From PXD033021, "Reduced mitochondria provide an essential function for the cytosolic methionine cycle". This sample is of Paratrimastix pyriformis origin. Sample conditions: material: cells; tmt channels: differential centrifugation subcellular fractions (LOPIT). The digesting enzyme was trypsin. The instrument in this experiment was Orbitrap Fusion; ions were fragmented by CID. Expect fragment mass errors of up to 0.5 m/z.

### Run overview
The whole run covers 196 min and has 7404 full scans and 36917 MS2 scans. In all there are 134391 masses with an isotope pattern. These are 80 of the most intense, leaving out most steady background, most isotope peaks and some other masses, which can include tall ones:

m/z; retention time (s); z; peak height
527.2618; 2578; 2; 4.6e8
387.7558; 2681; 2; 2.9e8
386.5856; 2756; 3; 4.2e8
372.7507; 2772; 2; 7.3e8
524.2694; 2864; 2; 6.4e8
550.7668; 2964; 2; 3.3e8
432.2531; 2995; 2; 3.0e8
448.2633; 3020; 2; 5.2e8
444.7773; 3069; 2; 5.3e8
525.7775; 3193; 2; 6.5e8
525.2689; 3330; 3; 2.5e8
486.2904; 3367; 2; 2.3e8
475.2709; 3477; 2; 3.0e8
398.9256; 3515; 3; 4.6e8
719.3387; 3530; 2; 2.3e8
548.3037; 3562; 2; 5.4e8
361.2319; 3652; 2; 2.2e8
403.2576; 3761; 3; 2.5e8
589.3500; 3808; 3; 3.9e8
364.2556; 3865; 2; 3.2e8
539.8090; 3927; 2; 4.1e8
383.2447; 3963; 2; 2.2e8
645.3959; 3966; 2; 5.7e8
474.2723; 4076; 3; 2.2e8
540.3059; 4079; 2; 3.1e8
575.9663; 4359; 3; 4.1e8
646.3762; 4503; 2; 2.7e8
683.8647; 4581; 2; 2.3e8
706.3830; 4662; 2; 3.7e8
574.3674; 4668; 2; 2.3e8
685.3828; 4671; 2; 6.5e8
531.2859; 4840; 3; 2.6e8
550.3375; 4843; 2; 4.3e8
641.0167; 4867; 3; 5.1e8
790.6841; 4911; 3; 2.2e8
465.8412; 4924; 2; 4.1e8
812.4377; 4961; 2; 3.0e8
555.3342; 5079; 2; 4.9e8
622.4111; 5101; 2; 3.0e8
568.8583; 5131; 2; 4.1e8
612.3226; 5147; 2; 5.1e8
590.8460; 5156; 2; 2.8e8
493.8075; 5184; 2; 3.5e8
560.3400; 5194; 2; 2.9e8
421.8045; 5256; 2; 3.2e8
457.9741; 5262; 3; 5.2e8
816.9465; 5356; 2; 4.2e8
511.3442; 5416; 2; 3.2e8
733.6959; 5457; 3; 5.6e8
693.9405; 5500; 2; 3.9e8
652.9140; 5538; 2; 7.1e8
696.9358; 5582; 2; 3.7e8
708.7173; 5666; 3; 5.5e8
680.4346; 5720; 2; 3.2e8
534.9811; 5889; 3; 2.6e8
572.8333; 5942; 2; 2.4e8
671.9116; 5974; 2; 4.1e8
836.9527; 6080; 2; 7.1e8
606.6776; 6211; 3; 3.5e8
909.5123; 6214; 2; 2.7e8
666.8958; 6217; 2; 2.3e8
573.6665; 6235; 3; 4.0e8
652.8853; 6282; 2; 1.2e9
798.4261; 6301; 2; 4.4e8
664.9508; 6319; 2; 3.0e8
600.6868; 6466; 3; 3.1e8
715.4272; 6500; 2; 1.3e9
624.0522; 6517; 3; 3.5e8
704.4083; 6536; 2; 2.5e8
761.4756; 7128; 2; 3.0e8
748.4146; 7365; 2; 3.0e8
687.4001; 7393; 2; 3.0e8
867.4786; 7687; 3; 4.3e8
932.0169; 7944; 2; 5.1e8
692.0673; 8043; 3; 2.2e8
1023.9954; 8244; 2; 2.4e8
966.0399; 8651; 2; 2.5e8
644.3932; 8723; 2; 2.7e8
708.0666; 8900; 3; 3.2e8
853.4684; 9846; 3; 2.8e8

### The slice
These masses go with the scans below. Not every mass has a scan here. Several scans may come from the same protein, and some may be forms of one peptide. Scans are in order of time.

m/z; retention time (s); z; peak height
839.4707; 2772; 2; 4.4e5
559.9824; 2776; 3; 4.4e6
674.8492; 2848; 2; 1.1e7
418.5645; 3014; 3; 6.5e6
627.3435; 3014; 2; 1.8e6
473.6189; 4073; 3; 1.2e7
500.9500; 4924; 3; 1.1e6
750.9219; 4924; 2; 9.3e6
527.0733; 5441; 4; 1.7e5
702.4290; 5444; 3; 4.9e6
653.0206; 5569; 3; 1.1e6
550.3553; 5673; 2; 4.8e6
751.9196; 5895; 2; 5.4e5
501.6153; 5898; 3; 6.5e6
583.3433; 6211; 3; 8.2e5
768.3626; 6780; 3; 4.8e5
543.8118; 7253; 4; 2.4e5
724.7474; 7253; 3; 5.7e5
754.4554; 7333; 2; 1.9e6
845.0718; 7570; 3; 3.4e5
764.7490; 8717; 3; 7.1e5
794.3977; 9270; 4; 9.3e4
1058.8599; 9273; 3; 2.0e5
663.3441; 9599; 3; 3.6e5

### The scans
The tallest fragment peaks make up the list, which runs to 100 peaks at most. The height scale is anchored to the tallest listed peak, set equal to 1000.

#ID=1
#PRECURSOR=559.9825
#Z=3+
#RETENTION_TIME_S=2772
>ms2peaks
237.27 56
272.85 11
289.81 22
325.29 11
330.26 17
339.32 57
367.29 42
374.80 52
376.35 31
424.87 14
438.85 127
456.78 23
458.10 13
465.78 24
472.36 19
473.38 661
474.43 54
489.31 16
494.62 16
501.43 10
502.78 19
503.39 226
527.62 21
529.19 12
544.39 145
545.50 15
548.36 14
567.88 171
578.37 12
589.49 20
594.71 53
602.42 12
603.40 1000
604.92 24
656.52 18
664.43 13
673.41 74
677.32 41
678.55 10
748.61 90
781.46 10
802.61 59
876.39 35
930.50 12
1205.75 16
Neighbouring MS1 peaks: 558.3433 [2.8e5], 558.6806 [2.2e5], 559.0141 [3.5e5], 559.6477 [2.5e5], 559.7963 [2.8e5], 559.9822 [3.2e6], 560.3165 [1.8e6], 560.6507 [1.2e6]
Top candidate: [TMT6plex]-HPNVAQEEAPK[TMT6plex]
Certainty: secure
Close rivals: -
Protein: Uncharacterized protein (PAPYR_3925, A0ABQ8UNJ8)
Fragment annotation: {"603.40": "b(9)(2+)", "473.38": "y(2)", "503.39": "b(7)(2+)", "567.88": "b(8)(2+)", "544.39": "y(3)", "438.85": "b(6)(2+)", "748.61": "b(5)", "673.41": "y(4)", "802.61": "y(5)", "237.27": "y(2)(2+)", "474.43": "y(2) isotope", "374.80": "b(5)(2+)", "367.29": "b(1)", "677.32": "b(4)", "376.35": "y(1)", "465.78": "y(6)(2+)", "456.78": "y(6)-H2O(2+)", "289.81": "b(3)(2+)", "545.50": "y(3) isotope"}

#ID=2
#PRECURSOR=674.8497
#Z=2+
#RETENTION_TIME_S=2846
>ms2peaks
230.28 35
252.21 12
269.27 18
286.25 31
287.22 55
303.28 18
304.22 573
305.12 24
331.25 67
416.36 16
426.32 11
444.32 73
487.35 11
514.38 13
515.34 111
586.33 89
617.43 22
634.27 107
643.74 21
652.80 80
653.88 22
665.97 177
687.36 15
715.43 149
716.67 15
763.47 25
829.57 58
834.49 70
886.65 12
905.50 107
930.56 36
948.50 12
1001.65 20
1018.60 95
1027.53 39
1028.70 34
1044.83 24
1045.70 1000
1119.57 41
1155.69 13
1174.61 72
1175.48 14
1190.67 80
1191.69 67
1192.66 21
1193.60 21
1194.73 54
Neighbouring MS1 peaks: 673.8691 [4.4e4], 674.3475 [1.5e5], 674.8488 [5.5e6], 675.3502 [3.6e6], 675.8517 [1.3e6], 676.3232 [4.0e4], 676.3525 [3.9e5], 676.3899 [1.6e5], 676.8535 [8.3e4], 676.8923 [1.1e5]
Top candidate: [TMT6plex]-TLAAENTDER
Certainty: secure
Close rivals: -
Protein: Thioredoxin domain-containing protein (PAPYR_6745, A0ABQ8UJ37)
Fragment annotation: {"1045.70": "b(8)", "304.22": "y(2)", "665.97": "p-H2O(2+)", "715.43": "b(5)", "515.34": "b(3)", "905.50": "y(8)", "634.27": "y(5)", "1018.60": "y(9)", "586.33": "b(4)", "444.32": "b(2)", "1174.61": "b(9)", "834.49": "y(7)", "331.25": "b(1)", "829.57": "b(6)", "287.22": "y(2)-NH3", "1027.53": "b(8)-H2O", "930.56": "b(7)", "286.25": "y(2)-H2O", "763.47": "y(6)", "617.43": "y(5)-NH3", "303.28": "a(1)", "416.36": "a(2)", "1175.48": "b(9) isotope", "426.32": "b(2)-H2O", "487.35": "a(3)"}

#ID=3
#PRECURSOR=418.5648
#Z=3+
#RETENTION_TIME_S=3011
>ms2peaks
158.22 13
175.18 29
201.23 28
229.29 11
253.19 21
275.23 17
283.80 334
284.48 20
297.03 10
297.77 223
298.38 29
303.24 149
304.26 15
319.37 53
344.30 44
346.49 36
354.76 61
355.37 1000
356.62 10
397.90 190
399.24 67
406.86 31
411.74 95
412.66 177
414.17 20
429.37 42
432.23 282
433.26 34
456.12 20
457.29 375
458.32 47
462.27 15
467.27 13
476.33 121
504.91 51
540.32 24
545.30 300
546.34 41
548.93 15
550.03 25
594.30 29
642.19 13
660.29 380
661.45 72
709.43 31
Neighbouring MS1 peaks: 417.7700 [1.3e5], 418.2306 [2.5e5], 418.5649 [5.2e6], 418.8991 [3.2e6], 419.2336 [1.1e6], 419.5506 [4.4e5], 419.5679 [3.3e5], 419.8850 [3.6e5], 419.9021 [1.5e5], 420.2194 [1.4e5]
Top candidate: [TMT6plex]-NLHDIEGAR
Certainty: secure
Close rivals: -
Protein: Uncharacterized protein (PAPYR_11591, A0ABQ8U3E5)
Fragment annotation: {"355.37": "b(4)(2+)", "660.29": "y(6)", "457.29": "b(2)", "545.30": "y(5)", "432.23": "y(4)", "297.77": "b(3)(2+)", "412.66": "p-H2O(3+)", "303.24": "y(3)", "476.33": "b(6)(2+)", "411.74": "b(5)(2+)", "661.45": "y(6) isotope", "399.24": "y(7)(2+)", "504.91": "b(7)(2+)", "458.32": "b(2) isotope", "344.30": "b(1)", "429.37": "a(2)", "546.34": "y(5) isotope", "433.26": "y(4) isotope", "709.43": "b(4)", "594.30": "b(3)", "175.18": "y(1)", "540.32": "b(8)(2+)"}

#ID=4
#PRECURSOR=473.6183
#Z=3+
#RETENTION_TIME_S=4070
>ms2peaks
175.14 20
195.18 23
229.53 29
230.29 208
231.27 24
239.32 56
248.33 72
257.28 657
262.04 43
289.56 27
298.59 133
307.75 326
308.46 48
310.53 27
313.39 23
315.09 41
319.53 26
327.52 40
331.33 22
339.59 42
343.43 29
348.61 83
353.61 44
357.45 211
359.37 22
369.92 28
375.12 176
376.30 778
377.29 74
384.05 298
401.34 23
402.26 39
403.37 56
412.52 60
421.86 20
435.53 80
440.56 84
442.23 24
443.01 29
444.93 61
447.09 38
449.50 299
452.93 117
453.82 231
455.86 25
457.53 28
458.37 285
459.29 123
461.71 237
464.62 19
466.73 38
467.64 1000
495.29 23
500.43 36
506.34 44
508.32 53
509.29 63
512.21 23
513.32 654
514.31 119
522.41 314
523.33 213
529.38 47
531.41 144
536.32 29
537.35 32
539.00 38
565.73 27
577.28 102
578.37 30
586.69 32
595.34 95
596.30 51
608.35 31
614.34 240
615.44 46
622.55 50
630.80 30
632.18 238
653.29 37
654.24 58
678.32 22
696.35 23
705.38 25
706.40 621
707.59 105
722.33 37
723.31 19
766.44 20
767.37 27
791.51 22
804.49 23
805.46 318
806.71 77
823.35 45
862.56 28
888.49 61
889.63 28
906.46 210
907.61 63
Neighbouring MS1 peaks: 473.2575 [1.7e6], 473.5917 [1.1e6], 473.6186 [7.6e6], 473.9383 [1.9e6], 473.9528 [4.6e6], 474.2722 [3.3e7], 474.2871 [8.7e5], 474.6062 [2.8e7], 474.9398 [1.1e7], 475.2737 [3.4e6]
Top candidate: [TMT6plex]-IYAEVTHK[TMT6plex]
Certainty: secure
Close rivals: -
Protein: Aminoacyl-histidine dipeptidase (PAPYR_5756, A0ABQ8UM35)
Fragment annotation: {"467.64": "p-H2O(3+)", "376.30": "y(1)", "257.28": "y(2)(2+)", "513.32": "y(2)", "706.40": "b(4)", "307.75": "y(3)(2+)", "805.46": "b(5)", "522.41": "b(7)(2+)", "614.34": "y(3)", "453.82": "b(6)(2+)", "357.45": "y(4)(2+)", "906.46": "b(6)", "514.31": "y(2) isotope", "707.59": "b(4) isotope", "577.28": "b(3)", "377.29": "y(1) isotope", "907.61": "b(6) isotope", "615.44": "y(3) isotope", "506.34": "b(2)", "578.37": "b(3) isotope"}

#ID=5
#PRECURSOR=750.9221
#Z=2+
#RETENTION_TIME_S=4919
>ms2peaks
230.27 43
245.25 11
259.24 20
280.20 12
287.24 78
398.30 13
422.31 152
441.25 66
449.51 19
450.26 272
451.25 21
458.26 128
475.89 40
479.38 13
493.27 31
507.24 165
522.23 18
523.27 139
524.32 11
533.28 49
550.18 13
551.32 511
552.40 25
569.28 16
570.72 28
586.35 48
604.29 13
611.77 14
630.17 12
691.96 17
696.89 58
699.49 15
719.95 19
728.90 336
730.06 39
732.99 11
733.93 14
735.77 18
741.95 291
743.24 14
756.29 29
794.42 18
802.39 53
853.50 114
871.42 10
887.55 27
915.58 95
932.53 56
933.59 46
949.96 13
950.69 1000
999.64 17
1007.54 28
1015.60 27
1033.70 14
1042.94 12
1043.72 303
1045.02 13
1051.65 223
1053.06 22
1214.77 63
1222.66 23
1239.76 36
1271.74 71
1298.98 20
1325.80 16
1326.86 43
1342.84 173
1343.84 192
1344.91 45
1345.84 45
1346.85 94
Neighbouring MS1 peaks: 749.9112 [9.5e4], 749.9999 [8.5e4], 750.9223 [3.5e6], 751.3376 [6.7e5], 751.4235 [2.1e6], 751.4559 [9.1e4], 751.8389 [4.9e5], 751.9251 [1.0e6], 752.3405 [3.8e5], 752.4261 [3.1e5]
Top candidate: [TMT6plex]-GYTPPGLQPVSR
Certainty: secure
Close rivals: -
Protein: Thioredoxin domain-containing protein (PAPYR_6745, A0ABQ8UJ37)
Fragment annotation: {"950.69": "y(9)", "551.32": "b(3)", "1043.72": "b(8)", "741.95": "p-H2O(2+)", "450.26": "b(2)", "1051.65": "y(10)", "422.31": "a(2)", "523.27": "a(3)", "458.26": "y(4)", "853.50": "y(8)", "915.58": "b(7)", "287.24": "b(1)", "441.25": "y(4)-NH3", "1214.77": "y(11)", "932.53": "y(9)-H2O", "802.39": "b(6)", "533.28": "b(3)-H2O", "586.35": "y(5)", "1326.86": "b(11)", "475.89": "y(9)(2+)", "1239.76": "b(10)", "1015.60": "a(8)", "887.55": "a(7)", "552.40": "b(3) isotope", "1222.66": "b(10)-NH3", "451.25": "b(2) isotope", "259.24": "a(1)"}

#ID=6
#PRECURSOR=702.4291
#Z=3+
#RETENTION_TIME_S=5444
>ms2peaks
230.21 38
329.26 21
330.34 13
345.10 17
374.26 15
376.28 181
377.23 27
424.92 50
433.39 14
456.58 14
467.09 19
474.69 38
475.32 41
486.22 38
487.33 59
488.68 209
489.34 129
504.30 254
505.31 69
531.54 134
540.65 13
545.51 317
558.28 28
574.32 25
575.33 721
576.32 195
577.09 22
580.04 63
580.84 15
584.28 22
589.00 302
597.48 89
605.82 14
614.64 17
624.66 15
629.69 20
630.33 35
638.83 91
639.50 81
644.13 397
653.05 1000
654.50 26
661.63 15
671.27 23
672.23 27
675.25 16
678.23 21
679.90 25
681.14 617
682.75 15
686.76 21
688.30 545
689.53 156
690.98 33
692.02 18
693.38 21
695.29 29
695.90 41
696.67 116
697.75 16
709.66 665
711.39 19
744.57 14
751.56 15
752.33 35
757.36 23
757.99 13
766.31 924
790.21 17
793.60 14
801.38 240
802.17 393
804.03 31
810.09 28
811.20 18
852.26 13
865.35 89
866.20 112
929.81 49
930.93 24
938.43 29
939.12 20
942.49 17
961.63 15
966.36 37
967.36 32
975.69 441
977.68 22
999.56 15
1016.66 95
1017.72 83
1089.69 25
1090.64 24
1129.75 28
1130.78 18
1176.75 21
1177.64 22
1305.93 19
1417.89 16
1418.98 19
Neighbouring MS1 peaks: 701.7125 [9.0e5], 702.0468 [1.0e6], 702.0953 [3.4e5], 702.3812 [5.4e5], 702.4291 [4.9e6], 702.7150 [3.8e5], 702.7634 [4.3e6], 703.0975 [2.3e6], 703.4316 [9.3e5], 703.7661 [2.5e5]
Top candidate: [TMT6plex]-K[TMT6plex]C[Carbamidomethyl]TQISQLIAQK[TMT6plex]
Certainty: secure
Close rivals: -
Protein: Aminoacyl-histidine dipeptidase (PAPYR_5756, A0ABQ8UM35)
Fragment annotation: {"653.05": "b(7)(2+)", "766.31": "b(9)(2+)", "575.33": "y(3)", "709.66": "b(8)(2+)", "688.30": "y(4)", "644.13": "b(7)-H2O(2+)", "545.51": "b(5)(2+)", "589.00": "b(6)(2+)", "504.30": "y(2)", "801.38": "y(5) or b(10)(2+)", "488.68": "b(4)(2+)", "576.32": "y(3) isotope", "376.28": "y(1)", "696.67": "p-H2O(3+)", "1016.66": "y(7)", "865.35": "b(11)(2+)", "505.31": "y(2) isotope", "487.33": "y(2)-NH3", "424.92": "b(3)(2+)", "486.22": "y(2)-H2O", "558.28": "y(3)-NH3", "1129.75": "y(8)", "377.23": "y(1) isotope", "679.90": "y(10)(2+)", "1089.69": "b(5)", "1176.75": "b(6)", "1130.78": "y(8) isotope"}

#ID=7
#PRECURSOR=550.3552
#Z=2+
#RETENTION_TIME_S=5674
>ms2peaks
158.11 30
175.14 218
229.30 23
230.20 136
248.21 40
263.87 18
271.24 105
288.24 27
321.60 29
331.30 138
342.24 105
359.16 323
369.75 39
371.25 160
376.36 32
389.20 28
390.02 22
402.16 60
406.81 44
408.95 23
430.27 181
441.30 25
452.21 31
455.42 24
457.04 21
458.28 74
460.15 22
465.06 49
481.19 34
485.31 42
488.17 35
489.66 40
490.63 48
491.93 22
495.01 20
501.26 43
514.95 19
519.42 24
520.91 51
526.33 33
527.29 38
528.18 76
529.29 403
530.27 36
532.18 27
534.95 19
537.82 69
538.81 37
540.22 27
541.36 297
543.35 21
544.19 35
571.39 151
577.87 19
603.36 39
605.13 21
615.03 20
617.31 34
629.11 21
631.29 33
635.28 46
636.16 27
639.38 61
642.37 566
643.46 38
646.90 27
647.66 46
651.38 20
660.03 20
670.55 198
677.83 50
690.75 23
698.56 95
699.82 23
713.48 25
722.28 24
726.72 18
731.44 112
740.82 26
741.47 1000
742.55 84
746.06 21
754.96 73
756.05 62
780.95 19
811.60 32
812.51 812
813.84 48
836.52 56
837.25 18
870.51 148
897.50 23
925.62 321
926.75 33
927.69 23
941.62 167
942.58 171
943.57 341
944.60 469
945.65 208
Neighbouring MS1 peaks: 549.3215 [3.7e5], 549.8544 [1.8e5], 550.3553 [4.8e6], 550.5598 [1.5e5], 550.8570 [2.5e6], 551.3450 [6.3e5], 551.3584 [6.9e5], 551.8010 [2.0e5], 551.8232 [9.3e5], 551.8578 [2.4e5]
Top candidate: [TMT6plex]-EAVLVALR
Certainty: secure
Close rivals: -
Protein: Aminoacyl-histidine dipeptidase (PAPYR_5756, A0ABQ8UM35)
Fragment annotation: {"741.47": "y(7)", "812.51": "b(6)", "642.37": "b(4)", "529.29": "b(3)", "359.16": "b(1) or y(3)", "925.62": "b(7)", "541.36": "p-H2O(2+)", "175.14": "y(1)", "670.55": "y(6)", "430.27": "b(2)", "371.25": "y(7)(2+)", "571.39": "y(5)", "331.30": "a(1)", "271.24": "y(2)-NH3", "342.24": "y(3)-NH3", "742.55": "y(7) isotope", "458.28": "y(4)", "402.16": "a(2)", "501.26": "a(3)", "643.46": "b(4) isotope", "530.27": "b(3) isotope", "926.75": "b(7) isotope", "158.11": "y(1)-NH3", "288.24": "y(2)", "441.30": "y(4)-NH3"}

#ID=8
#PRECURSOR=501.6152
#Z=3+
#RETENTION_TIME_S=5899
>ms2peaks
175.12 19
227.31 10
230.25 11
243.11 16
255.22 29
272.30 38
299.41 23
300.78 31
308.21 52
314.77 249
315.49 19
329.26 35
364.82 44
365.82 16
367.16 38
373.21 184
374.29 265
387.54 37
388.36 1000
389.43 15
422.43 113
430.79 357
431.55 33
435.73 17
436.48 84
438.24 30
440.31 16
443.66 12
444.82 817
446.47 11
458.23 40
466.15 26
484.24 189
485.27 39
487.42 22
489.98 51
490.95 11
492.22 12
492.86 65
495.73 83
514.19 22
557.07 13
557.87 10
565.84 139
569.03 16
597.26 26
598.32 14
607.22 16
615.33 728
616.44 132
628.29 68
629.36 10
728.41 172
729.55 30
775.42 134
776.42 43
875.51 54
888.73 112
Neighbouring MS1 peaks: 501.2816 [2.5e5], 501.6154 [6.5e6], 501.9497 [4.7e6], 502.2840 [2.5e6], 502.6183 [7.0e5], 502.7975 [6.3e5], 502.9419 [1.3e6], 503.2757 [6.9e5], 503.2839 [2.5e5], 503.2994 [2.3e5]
Top candidate: [TMT6plex]-HFNFLLETPR
Certainty: secure
Close rivals: -
Protein: Aminoacyl-histidine dipeptidase (PAPYR_5756, A0ABQ8UM35)
Fragment annotation: {"388.36": "b(4)(2+)", "444.82": "b(5)(2+)", "615.33": "y(5)", "314.77": "b(3)(2+)", "484.24": "y(4)-H2O", "373.21": "y(3)", "728.41": "y(6)", "565.84": "b(7)(2+)", "775.42": "b(4)", "628.29": "b(3)", "875.51": "y(7)", "308.21": "y(5)(2+)", "364.82": "y(6)(2+)", "776.42": "b(4) isotope", "367.16": "b(1)", "272.30": "y(2)", "729.55": "y(6) isotope", "438.24": "y(7)(2+)", "255.22": "y(2)-NH3", "514.19": "b(2)", "629.36": "b(3) isotope"}

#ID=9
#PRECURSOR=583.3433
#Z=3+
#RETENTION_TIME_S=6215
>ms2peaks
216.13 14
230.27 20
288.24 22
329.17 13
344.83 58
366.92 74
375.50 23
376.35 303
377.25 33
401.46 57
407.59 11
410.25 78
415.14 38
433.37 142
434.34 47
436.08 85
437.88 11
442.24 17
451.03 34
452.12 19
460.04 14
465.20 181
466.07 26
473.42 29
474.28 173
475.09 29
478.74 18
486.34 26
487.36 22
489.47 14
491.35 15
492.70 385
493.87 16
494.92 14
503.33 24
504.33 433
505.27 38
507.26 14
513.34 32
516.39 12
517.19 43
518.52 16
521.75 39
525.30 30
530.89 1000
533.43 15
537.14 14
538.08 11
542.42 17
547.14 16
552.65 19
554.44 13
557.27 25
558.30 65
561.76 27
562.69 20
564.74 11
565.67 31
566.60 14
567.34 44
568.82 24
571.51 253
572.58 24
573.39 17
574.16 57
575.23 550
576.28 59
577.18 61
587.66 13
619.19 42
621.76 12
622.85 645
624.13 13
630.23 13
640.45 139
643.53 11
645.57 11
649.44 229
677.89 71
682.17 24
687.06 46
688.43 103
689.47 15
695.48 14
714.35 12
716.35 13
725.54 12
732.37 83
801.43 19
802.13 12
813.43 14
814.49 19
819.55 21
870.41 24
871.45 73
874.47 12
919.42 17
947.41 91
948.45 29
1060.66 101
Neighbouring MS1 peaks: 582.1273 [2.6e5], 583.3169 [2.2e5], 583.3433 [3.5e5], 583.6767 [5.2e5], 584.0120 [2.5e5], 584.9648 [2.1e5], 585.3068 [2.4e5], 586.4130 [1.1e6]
Against scan 6, this peptide measures about 357.26 Da lighter. Recurring here: scan 6's y(1), y(2), y(3) and y(4). Moved by the same mass, divided by the ion's charge: scan 6's b(5) to 732.37 (b(4) here), b(6) to 819.55 (b(5) here), b(6)(2+) to 410.25 (b(5)(2+) here), b(7)(2+) to 474.28 (b(6)(2+) here), b(8)(2+) to 530.89 (b(7)(2+) here).
Top candidate: [TMT6plex]-C[Carbamidomethyl]TQISQLIAQK[TMT6plex]
Certainty: secure
Close rivals: -
Protein: Aminoacyl-histidine dipeptidase (PAPYR_5756, A0ABQ8UM35)
Fragment annotation: {"530.89": "b(7)(2+)", "622.85": "b(9)(2+)", "575.23": "y(3)", "504.33": "y(2)", "376.35": "y(1)", "465.20": "y(6)(2+) or b(6)-H2O(2+)", "474.28": "b(6)(2+)", "688.43": "y(4)", "1060.66": "b(7)", "947.41": "b(6)", "732.37": "b(4)", "410.25": "b(5)(2+)", "558.30": "y(3)-NH3", "576.28": "y(3) isotope", "687.06": "b(10)(2+)", "619.19": "b(3)", "505.27": "y(2) isotope", "377.25": "y(1) isotope", "948.45": "b(6) isotope", "486.34": "y(2)-H2O", "819.55": "b(5)", "689.47": "y(4) isotope"}

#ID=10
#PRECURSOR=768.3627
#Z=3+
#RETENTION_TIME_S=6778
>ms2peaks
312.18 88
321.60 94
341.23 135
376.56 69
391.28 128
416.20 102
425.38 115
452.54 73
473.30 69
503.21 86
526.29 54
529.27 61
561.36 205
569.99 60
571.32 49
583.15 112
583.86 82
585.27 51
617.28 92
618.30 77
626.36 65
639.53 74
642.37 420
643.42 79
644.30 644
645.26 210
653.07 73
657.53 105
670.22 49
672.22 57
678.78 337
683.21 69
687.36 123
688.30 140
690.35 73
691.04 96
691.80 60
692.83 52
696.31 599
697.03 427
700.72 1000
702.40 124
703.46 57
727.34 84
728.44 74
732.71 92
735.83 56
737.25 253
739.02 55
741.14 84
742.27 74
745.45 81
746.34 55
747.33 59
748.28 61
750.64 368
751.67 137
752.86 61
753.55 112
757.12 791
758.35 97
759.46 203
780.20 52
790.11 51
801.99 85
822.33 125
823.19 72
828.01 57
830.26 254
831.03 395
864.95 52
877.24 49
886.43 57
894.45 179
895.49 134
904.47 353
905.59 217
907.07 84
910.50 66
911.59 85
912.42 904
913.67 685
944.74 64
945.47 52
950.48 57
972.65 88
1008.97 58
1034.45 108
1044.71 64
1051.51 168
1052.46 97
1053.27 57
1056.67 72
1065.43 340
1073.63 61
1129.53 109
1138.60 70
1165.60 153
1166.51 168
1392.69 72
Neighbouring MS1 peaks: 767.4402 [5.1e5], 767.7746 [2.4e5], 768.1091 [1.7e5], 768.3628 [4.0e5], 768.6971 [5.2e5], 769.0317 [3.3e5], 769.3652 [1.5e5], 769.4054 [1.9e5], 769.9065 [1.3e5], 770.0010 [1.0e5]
Top candidate: [TMT6plex]-ADLDGPNPENFFDGC[Carbamidomethyl]IHR
Certainty: secure
Close rivals: -
Protein: Uncharacterized protein (PAPYR_13395, A0ABQ8U0A3)
Fragment annotation: {"700.72": "b(11)(2+)", "912.42": "b(7)", "757.12": "y(6)", "644.30": "b(4)", "696.31": "y(11)(2+)", "642.37": "y(5)", "904.47": "y(7)", "1065.43": "b(17)(2+)", "830.26": "y(14)(2+)", "905.59": "y(7) isotope", "645.26": "b(4) isotope", "894.45": "b(7)-H2O", "1051.51": "y(8)", "1165.60": "y(9)", "687.36": "y(11)-H2O(2+)", "425.38": "y(3)", "753.55": "y(12)(2+)", "583.15": "y(9)(2+)", "1034.45": "y(8)-NH3", "416.20": "b(2)", "1052.46": "y(8) isotope", "312.18": "y(2)", "801.99": "y(13)(2+)", "643.42": "y(5) isotope", "1138.60": "b(9)", "626.36": "b(4)-H2O", "944.74": "y(16)(2+)", "529.27": "b(3)", "569.99": "b(9)(2+)", "886.43": "y(7)-H2O", "526.29": "y(8)(2+)", "585.27": "y(4)"}

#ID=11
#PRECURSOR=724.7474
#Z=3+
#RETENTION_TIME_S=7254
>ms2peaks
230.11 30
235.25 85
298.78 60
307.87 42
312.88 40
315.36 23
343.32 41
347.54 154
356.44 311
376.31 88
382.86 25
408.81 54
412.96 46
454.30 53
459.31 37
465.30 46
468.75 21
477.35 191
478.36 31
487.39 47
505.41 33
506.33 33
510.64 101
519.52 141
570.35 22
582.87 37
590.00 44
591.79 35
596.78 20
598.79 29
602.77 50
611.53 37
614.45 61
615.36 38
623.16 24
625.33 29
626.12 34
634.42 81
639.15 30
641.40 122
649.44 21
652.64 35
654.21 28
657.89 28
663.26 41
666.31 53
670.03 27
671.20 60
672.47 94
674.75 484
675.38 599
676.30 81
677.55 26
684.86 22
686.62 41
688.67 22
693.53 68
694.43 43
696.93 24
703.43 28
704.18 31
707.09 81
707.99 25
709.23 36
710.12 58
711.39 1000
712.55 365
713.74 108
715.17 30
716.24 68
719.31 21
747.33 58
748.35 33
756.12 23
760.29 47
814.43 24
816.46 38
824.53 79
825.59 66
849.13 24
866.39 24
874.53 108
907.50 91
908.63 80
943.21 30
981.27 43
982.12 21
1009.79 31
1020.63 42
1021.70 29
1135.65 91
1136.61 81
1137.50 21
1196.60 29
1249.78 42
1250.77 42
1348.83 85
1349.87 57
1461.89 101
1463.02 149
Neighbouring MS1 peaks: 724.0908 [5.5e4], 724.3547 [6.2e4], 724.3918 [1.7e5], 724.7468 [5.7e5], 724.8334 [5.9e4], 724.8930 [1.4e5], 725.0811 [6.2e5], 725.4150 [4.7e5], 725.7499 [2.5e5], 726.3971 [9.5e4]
Top candidate: [TMT6plex]-IYQLC[Carbamidomethyl]IDNVIPHTK[TMT6plex]
Certainty: secure
Close rivals: -
Protein: Uncharacterized protein (PAPYR_11591, A0ABQ8U3E5)
Fragment annotation: {"711.39": "y(4)", "674.75": "b(9)(2+)", "712.55": "y(4) isotope", "356.44": "y(4)(2+)", "477.35": "y(2)", "519.52": "y(7)(2+)", "1461.89": "b(10)", "1135.65": "b(7)", "907.50": "b(5)", "376.31": "y(1)", "1348.83": "b(9)", "1136.61": "b(7) isotope", "634.42": "b(3)", "824.53": "y(5)", "614.45": "y(3)", "1349.87": "b(9) isotope", "1020.63": "b(6)", "1249.78": "b(8)", "1250.77": "b(8) isotope", "343.32": "b(1)", "459.31": "y(2)-H2O", "1021.70": "b(6) isotope", "315.36": "a(1)"}

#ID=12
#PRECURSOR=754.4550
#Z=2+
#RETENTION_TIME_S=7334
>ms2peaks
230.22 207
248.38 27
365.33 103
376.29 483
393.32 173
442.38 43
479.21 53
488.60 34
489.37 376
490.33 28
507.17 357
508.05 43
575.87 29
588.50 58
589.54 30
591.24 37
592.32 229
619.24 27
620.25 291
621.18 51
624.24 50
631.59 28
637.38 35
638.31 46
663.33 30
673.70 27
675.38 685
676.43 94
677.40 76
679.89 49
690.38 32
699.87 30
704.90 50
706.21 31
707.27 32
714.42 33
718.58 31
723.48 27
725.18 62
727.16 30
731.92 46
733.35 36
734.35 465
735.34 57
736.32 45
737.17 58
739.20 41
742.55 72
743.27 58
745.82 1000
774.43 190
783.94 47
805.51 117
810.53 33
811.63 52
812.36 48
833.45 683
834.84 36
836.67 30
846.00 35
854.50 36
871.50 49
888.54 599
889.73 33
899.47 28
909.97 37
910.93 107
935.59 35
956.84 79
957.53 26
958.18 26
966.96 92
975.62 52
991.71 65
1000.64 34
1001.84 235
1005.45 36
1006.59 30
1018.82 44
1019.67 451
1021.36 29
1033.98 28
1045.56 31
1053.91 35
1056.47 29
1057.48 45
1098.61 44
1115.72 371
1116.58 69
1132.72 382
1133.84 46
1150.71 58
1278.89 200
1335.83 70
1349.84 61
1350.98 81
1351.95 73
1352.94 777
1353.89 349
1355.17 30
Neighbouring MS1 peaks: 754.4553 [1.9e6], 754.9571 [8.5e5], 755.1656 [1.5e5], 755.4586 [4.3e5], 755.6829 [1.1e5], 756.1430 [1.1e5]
Top candidate: [TMT6plex]-YNINVWLK[TMT6plex]
Certainty: secure
Close rivals: -
Protein: Uncharacterized protein (PAPYR_11591, A0ABQ8U3E5)
Fragment annotation: {"745.82": "p-H2O(2+)", "675.38": "y(3)", "833.45": "b(5)", "888.54": "y(5)", "376.29": "y(1)", "734.35": "b(4)", "1019.67": "b(6)", "1132.72": "b(7)", "489.37": "y(2)", "1115.72": "y(7)", "507.17": "b(2)", "620.25": "b(3)", "1001.84": "y(6)", "592.32": "a(3)", "774.43": "y(4)", "393.32": "b(1)", "805.51": "a(5)", "365.33": "a(1)", "676.43": "y(3) isotope", "1116.58": "y(7) isotope", "735.34": "b(4) isotope", "479.21": "a(2)", "621.18": "b(3) isotope", "871.50": "y(5)-NH3", "1133.84": "b(7) isotope", "1098.61": "y(7)-NH3", "508.05": "b(2) isotope", "889.73": "y(5) isotope"}

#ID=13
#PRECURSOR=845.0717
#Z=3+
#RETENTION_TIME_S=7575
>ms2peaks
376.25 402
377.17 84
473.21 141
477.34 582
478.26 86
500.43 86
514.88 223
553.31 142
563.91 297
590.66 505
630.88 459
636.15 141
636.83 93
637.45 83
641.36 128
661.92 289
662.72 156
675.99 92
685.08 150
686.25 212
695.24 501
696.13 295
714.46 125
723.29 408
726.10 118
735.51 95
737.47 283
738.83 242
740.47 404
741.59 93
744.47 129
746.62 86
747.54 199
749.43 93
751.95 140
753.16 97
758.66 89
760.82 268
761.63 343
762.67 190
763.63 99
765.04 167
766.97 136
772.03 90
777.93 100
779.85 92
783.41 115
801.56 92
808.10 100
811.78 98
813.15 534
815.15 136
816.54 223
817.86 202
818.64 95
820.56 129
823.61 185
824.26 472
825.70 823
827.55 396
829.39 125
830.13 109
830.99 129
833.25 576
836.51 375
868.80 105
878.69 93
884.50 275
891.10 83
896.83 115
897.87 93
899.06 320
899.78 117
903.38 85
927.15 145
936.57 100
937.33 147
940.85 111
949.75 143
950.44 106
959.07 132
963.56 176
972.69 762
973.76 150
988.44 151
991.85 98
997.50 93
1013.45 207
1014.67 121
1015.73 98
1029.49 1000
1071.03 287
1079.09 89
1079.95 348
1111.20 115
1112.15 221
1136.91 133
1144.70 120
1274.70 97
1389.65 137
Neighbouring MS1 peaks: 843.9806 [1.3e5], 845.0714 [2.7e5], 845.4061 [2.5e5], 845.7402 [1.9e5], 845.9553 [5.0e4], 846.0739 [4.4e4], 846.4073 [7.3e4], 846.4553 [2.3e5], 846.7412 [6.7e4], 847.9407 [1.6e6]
Top candidate: [TMT6plex]-QYDGDHTVDEMEM[Oxidation]FLTK[TMT6plex]
Certainty: probable
Close rivals: [TMT6plex]-QYDGDHTVDEM[Oxidation]EMFLTK[TMT6plex] (outside chance)
Too few site-determining ions to place the modification firmly.
Protein: Thioredoxin domain-containing protein (PAPYR_6745, A0ABQ8UJ37)
Fragment annotation for the first candidate: {"825.70": "b(12)(2+)", "972.69": "b(14)(2+)", "477.34": "y(2)", "695.24": "b(10)(2+) or y(9)(2+)", "630.88": "b(9)(2+)", "376.25": "y(1)", "1079.95": "b(16)(2+)", "899.06": "b(13)(2+)", "737.47": "y(4)", "884.50": "y(5)", "760.82": "b(11)(2+)", "1013.45": "y(6)", "473.21": "b(6)(2+)", "1389.65": "b(10)", "744.47": "y(10)(2+)", "1144.70": "y(7)", "478.26": "y(2) isotope", "377.17": "y(1) isotope", "637.45": "y(8)(2+)"}

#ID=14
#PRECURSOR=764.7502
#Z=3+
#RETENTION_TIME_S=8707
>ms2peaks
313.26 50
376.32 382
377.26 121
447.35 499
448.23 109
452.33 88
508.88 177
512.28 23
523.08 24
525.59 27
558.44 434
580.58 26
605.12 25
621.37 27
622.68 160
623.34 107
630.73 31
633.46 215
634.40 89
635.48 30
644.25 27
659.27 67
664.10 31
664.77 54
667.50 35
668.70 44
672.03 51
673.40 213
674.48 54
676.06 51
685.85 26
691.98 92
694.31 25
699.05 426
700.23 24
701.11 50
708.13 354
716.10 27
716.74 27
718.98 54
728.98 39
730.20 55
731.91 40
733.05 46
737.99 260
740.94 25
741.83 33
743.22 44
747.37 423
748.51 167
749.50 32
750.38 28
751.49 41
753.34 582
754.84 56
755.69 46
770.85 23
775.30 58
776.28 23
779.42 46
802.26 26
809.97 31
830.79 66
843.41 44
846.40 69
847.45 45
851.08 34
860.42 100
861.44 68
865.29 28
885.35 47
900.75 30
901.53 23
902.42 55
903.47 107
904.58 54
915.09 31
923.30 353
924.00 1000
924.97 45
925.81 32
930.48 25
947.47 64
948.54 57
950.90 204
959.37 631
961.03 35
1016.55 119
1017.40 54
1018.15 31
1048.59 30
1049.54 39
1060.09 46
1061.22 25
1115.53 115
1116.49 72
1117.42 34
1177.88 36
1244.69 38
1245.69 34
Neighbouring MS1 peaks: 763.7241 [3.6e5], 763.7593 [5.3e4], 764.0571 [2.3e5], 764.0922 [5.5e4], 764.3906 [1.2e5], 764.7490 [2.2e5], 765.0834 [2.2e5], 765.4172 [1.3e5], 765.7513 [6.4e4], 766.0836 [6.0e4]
Top candidate: [TMT6plex]-M[Oxidation]SPDVAGLVETSINWAK[TMT6plex]
Certainty: secure
Close rivals: -
Protein: Aminoacyl-histidine dipeptidase (PAPYR_5756, A0ABQ8UM35)
Fragment annotation: {"959.37": "b(16)(2+)", "447.35": "y(2)", "558.44": "b(9)(2+)", "747.37": "y(4)", "376.32": "y(1)", "708.13": "b(12)-H2O(2+)", "923.30": "b(15)(2+)", "633.46": "y(3)", "673.40": "b(11)(2+)", "508.88": "b(8)(2+)", "748.51": "y(4) isotope", "622.68": "b(10)(2+)", "1016.55": "b(8)", "1115.53": "b(9)", "448.23": "y(2) isotope", "903.47": "b(7)", "860.42": "y(5)", "634.40": "y(3) isotope", "452.33": "b(7)(2+)", "1116.49": "b(9) isotope", "846.40": "b(6)", "861.44": "y(5) isotope", "947.47": "y(6)", "1017.40": "b(8) isotope", "904.58": "b(7) isotope", "847.45": "b(6) isotope", "1244.69": "b(10)", "1245.69": "b(10) isotope", "1048.59": "y(7)"}

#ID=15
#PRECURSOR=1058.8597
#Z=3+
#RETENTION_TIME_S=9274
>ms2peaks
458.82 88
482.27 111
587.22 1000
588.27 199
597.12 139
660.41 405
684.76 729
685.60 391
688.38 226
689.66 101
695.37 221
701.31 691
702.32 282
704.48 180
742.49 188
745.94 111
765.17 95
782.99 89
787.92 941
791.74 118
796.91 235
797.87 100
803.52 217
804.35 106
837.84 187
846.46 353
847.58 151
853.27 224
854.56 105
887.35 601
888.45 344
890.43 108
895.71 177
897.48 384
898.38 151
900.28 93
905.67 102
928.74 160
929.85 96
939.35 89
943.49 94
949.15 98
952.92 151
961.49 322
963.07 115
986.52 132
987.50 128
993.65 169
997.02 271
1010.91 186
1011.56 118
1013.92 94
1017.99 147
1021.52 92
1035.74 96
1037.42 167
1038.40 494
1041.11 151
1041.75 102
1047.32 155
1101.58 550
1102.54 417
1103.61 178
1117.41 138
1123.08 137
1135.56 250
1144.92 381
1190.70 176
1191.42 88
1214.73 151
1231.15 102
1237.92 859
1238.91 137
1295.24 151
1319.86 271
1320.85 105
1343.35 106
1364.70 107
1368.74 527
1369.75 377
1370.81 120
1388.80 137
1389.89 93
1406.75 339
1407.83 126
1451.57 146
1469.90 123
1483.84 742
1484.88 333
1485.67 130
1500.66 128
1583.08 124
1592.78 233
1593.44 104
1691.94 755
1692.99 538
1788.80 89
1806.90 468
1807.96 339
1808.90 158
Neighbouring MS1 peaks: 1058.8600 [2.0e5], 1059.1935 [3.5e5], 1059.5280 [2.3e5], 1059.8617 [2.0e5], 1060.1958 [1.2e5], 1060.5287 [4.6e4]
Top candidate: [TMT6plex]-VM[Oxidation]VLDSATQESWVDPGIDVWNPSEVR
Certainty: secure
Close rivals: -
Protein: Thioredoxin domain-containing protein (PAPYR_6745, A0ABQ8UJ37)
Fragment annotation: {"587.22": "y(5)", "1237.92": "b(20)(2+)", "1691.94": "b(13)", "1483.84": "y(13)", "701.31": "y(6)", "887.35": "y(7)", "1101.58": "y(9)", "1692.99": "b(13) isotope", "1368.74": "y(12)", "1806.90": "b(14)", "1102.54": "y(9) isotope", "1144.92": "b(19)(2+)", "1369.75": "y(12) isotope", "846.46": "b(13)(2+)", "888.45": "y(7) isotope", "1807.96": "b(14) isotope", "1406.75": "b(11)", "1484.88": "y(13) isotope", "961.49": "b(7)", "702.32": "y(6) isotope", "1319.86": "b(10)", "1592.78": "b(12)", "688.38": "b(4)", "803.52": "b(5)", "588.27": "y(5) isotope", "742.49": "y(13)(2+)", "1190.70": "b(9)", "928.74": "y(16)(2+)", "1214.73": "y(10)", "1451.57": "b(24)(2+)", "1388.80": "b(11)-H2O", "986.52": "y(8)", "1407.83": "b(11) isotope", "890.43": "b(6)", "1343.35": "b(22)(2+)", "804.35": "b(5) isotope", "1320.85": "b(10) isotope", "943.49": "b(7)-H2O or b(15)-H2O(2+)", "1389.89": "b(11)-H2O isotope"}

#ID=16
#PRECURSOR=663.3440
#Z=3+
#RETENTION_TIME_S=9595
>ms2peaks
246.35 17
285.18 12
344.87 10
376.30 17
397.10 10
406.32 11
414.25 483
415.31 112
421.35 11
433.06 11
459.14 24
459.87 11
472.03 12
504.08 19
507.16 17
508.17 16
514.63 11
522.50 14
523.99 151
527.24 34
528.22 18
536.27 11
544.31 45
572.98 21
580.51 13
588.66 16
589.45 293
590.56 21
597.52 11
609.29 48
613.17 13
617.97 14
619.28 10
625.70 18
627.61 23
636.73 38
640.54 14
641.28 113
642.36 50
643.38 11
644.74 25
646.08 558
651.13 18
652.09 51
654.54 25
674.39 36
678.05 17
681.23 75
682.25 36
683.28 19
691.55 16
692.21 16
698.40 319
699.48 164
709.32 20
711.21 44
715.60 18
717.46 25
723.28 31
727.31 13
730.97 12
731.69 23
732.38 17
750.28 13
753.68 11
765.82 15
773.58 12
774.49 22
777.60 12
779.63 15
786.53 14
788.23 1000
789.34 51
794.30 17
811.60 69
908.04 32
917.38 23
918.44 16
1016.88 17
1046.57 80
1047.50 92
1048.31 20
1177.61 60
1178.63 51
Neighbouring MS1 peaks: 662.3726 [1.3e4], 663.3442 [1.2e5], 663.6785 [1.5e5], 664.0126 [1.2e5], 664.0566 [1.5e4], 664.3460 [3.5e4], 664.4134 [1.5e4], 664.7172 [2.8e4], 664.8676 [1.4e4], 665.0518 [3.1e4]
Top candidate: [TMT6plex]-YTFFEEMLGNIPAAR
Certainty: secure
Close rivals: -
Protein: Uncharacterized protein (PAPYR_11591, A0ABQ8U3E5)
Fragment annotation: {"788.23": "b(11)(2+)", "646.08": "b(8)(2+)", "414.25": "y(4)", "698.40": "y(7)", "589.45": "b(7)(2+)", "699.48": "y(7) isotope", "523.99": "b(6)(2+)", "641.28": "b(3) or y(6)", "415.31": "y(4) isotope", "1046.57": "b(6)", "811.60": "y(8)", "1177.61": "b(7)", "1178.63": "b(7) isotope", "917.38": "b(5)", "918.44": "b(5) isotope"}

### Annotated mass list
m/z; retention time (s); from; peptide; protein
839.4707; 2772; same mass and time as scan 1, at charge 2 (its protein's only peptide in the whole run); [TMT6plex]-HPNVAQEEAPK[TMT6plex]; Uncharacterized protein (A0ABQ8UNJ8) (rests on one peptide)
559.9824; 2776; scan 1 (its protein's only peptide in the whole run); [TMT6plex]-HPNVAQEEAPK[TMT6plex]; Uncharacterized protein (A0ABQ8UNJ8) (rests on one peptide)
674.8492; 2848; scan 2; [TMT6plex]-TLAAENTDER; Thioredoxin domain-containing protein (A0ABQ8UJ37)
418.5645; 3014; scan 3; [TMT6plex]-NLHDIEGAR; Uncharacterized protein (A0ABQ8U3E5)
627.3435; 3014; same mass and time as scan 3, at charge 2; [TMT6plex]-NLHDIEGAR; Uncharacterized protein (A0ABQ8U3E5)
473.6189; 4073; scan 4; [TMT6plex]-IYAEVTHK[TMT6plex]; Aminoacyl-histidine dipeptidase (A0ABQ8UM35)
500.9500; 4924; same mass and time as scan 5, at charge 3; [TMT6plex]-GYTPPGLQPVSR; Thioredoxin domain-containing protein (A0ABQ8UJ37)
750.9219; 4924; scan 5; [TMT6plex]-GYTPPGLQPVSR; Thioredoxin domain-containing protein (A0ABQ8UJ37)
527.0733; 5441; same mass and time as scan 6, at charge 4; [TMT6plex]-K[TMT6plex]C[Carbamidomethyl]TQISQLIAQK[TMT6plex]; Aminoacyl-histidine dipeptidase (A0ABQ8UM35)
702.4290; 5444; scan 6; [TMT6plex]-K[TMT6plex]C[Carbamidomethyl]TQISQLIAQK[TMT6plex]; Aminoacyl-histidine dipeptidase (A0ABQ8UM35)
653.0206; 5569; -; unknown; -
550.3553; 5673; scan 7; [TMT6plex]-EAVLVALR; Aminoacyl-histidine dipeptidase (A0ABQ8UM35)
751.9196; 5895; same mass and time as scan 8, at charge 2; [TMT6plex]-HFNFLLETPR; Aminoacyl-histidine dipeptidase (A0ABQ8UM35)
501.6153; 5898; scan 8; [TMT6plex]-HFNFLLETPR; Aminoacyl-histidine dipeptidase (A0ABQ8UM35)
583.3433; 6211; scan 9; [TMT6plex]-C[Carbamidomethyl]TQISQLIAQK[TMT6plex]; Aminoacyl-histidine dipeptidase (A0ABQ8UM35)
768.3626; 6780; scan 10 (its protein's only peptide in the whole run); [TMT6plex]-ADLDGPNPENFFDGC[Carbamidomethyl]IHR; Uncharacterized protein (A0ABQ8U0A3) (rests on one peptide)
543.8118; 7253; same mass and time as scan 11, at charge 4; [TMT6plex]-IYQLC[Carbamidomethyl]IDNVIPHTK[TMT6plex]; Uncharacterized protein (A0ABQ8U3E5)
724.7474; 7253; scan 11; [TMT6plex]-IYQLC[Carbamidomethyl]IDNVIPHTK[TMT6plex]; Uncharacterized protein (A0ABQ8U3E5)
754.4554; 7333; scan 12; [TMT6plex]-YNINVWLK[TMT6plex]; Uncharacterized protein (A0ABQ8U3E5)
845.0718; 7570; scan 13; [TMT6plex]-QYDGDHTVDEMEM[Oxidation]FLTK[TMT6plex] (site uncertain); Thioredoxin domain-containing protein (A0ABQ8UJ37)
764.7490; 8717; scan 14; [TMT6plex]-M[Oxidation]SPDVAGLVETSINWAK[TMT6plex]; Aminoacyl-histidine dipeptidase (A0ABQ8UM35)
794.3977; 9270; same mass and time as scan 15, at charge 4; [TMT6plex]-VM[Oxidation]VLDSATQESWVDPGIDVWNPSEVR; Thioredoxin domain-containing protein (A0ABQ8UJ37)
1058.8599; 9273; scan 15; [TMT6plex]-VM[Oxidation]VLDSATQESWVDPGIDVWNPSEVR; Thioredoxin domain-containing protein (A0ABQ8UJ37)
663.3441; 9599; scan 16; [TMT6plex]-YTFFEEMLGNIPAAR; Uncharacterized protein (A0ABQ8U3E5)

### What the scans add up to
- Scans 2, 5, 13 and 15: 4 peptides of Thioredoxin domain-containing protein (PAPYR_6745, A0ABQ8UJ37). These scans cover residues 119-135, 281-290, 319-344 and 353-364 of its 421 residues.
- Scans 3, 11, 12 and 16: 4 peptides of Uncharacterized protein (PAPYR_11591, A0ABQ8U3E5). These scans cover residues 71-78, 138-152, 211-219 and 382-395 of its 692 residues.
- Scans 4, 6, 7, 8, 9 and 14: 6 peptides of Aminoacyl-histidine dipeptidase (PAPYR_5756, A0ABQ8UM35). These scans cover residues 16-25, 29-40, 320-327, 407-423 and 494-501 of its 563 residues.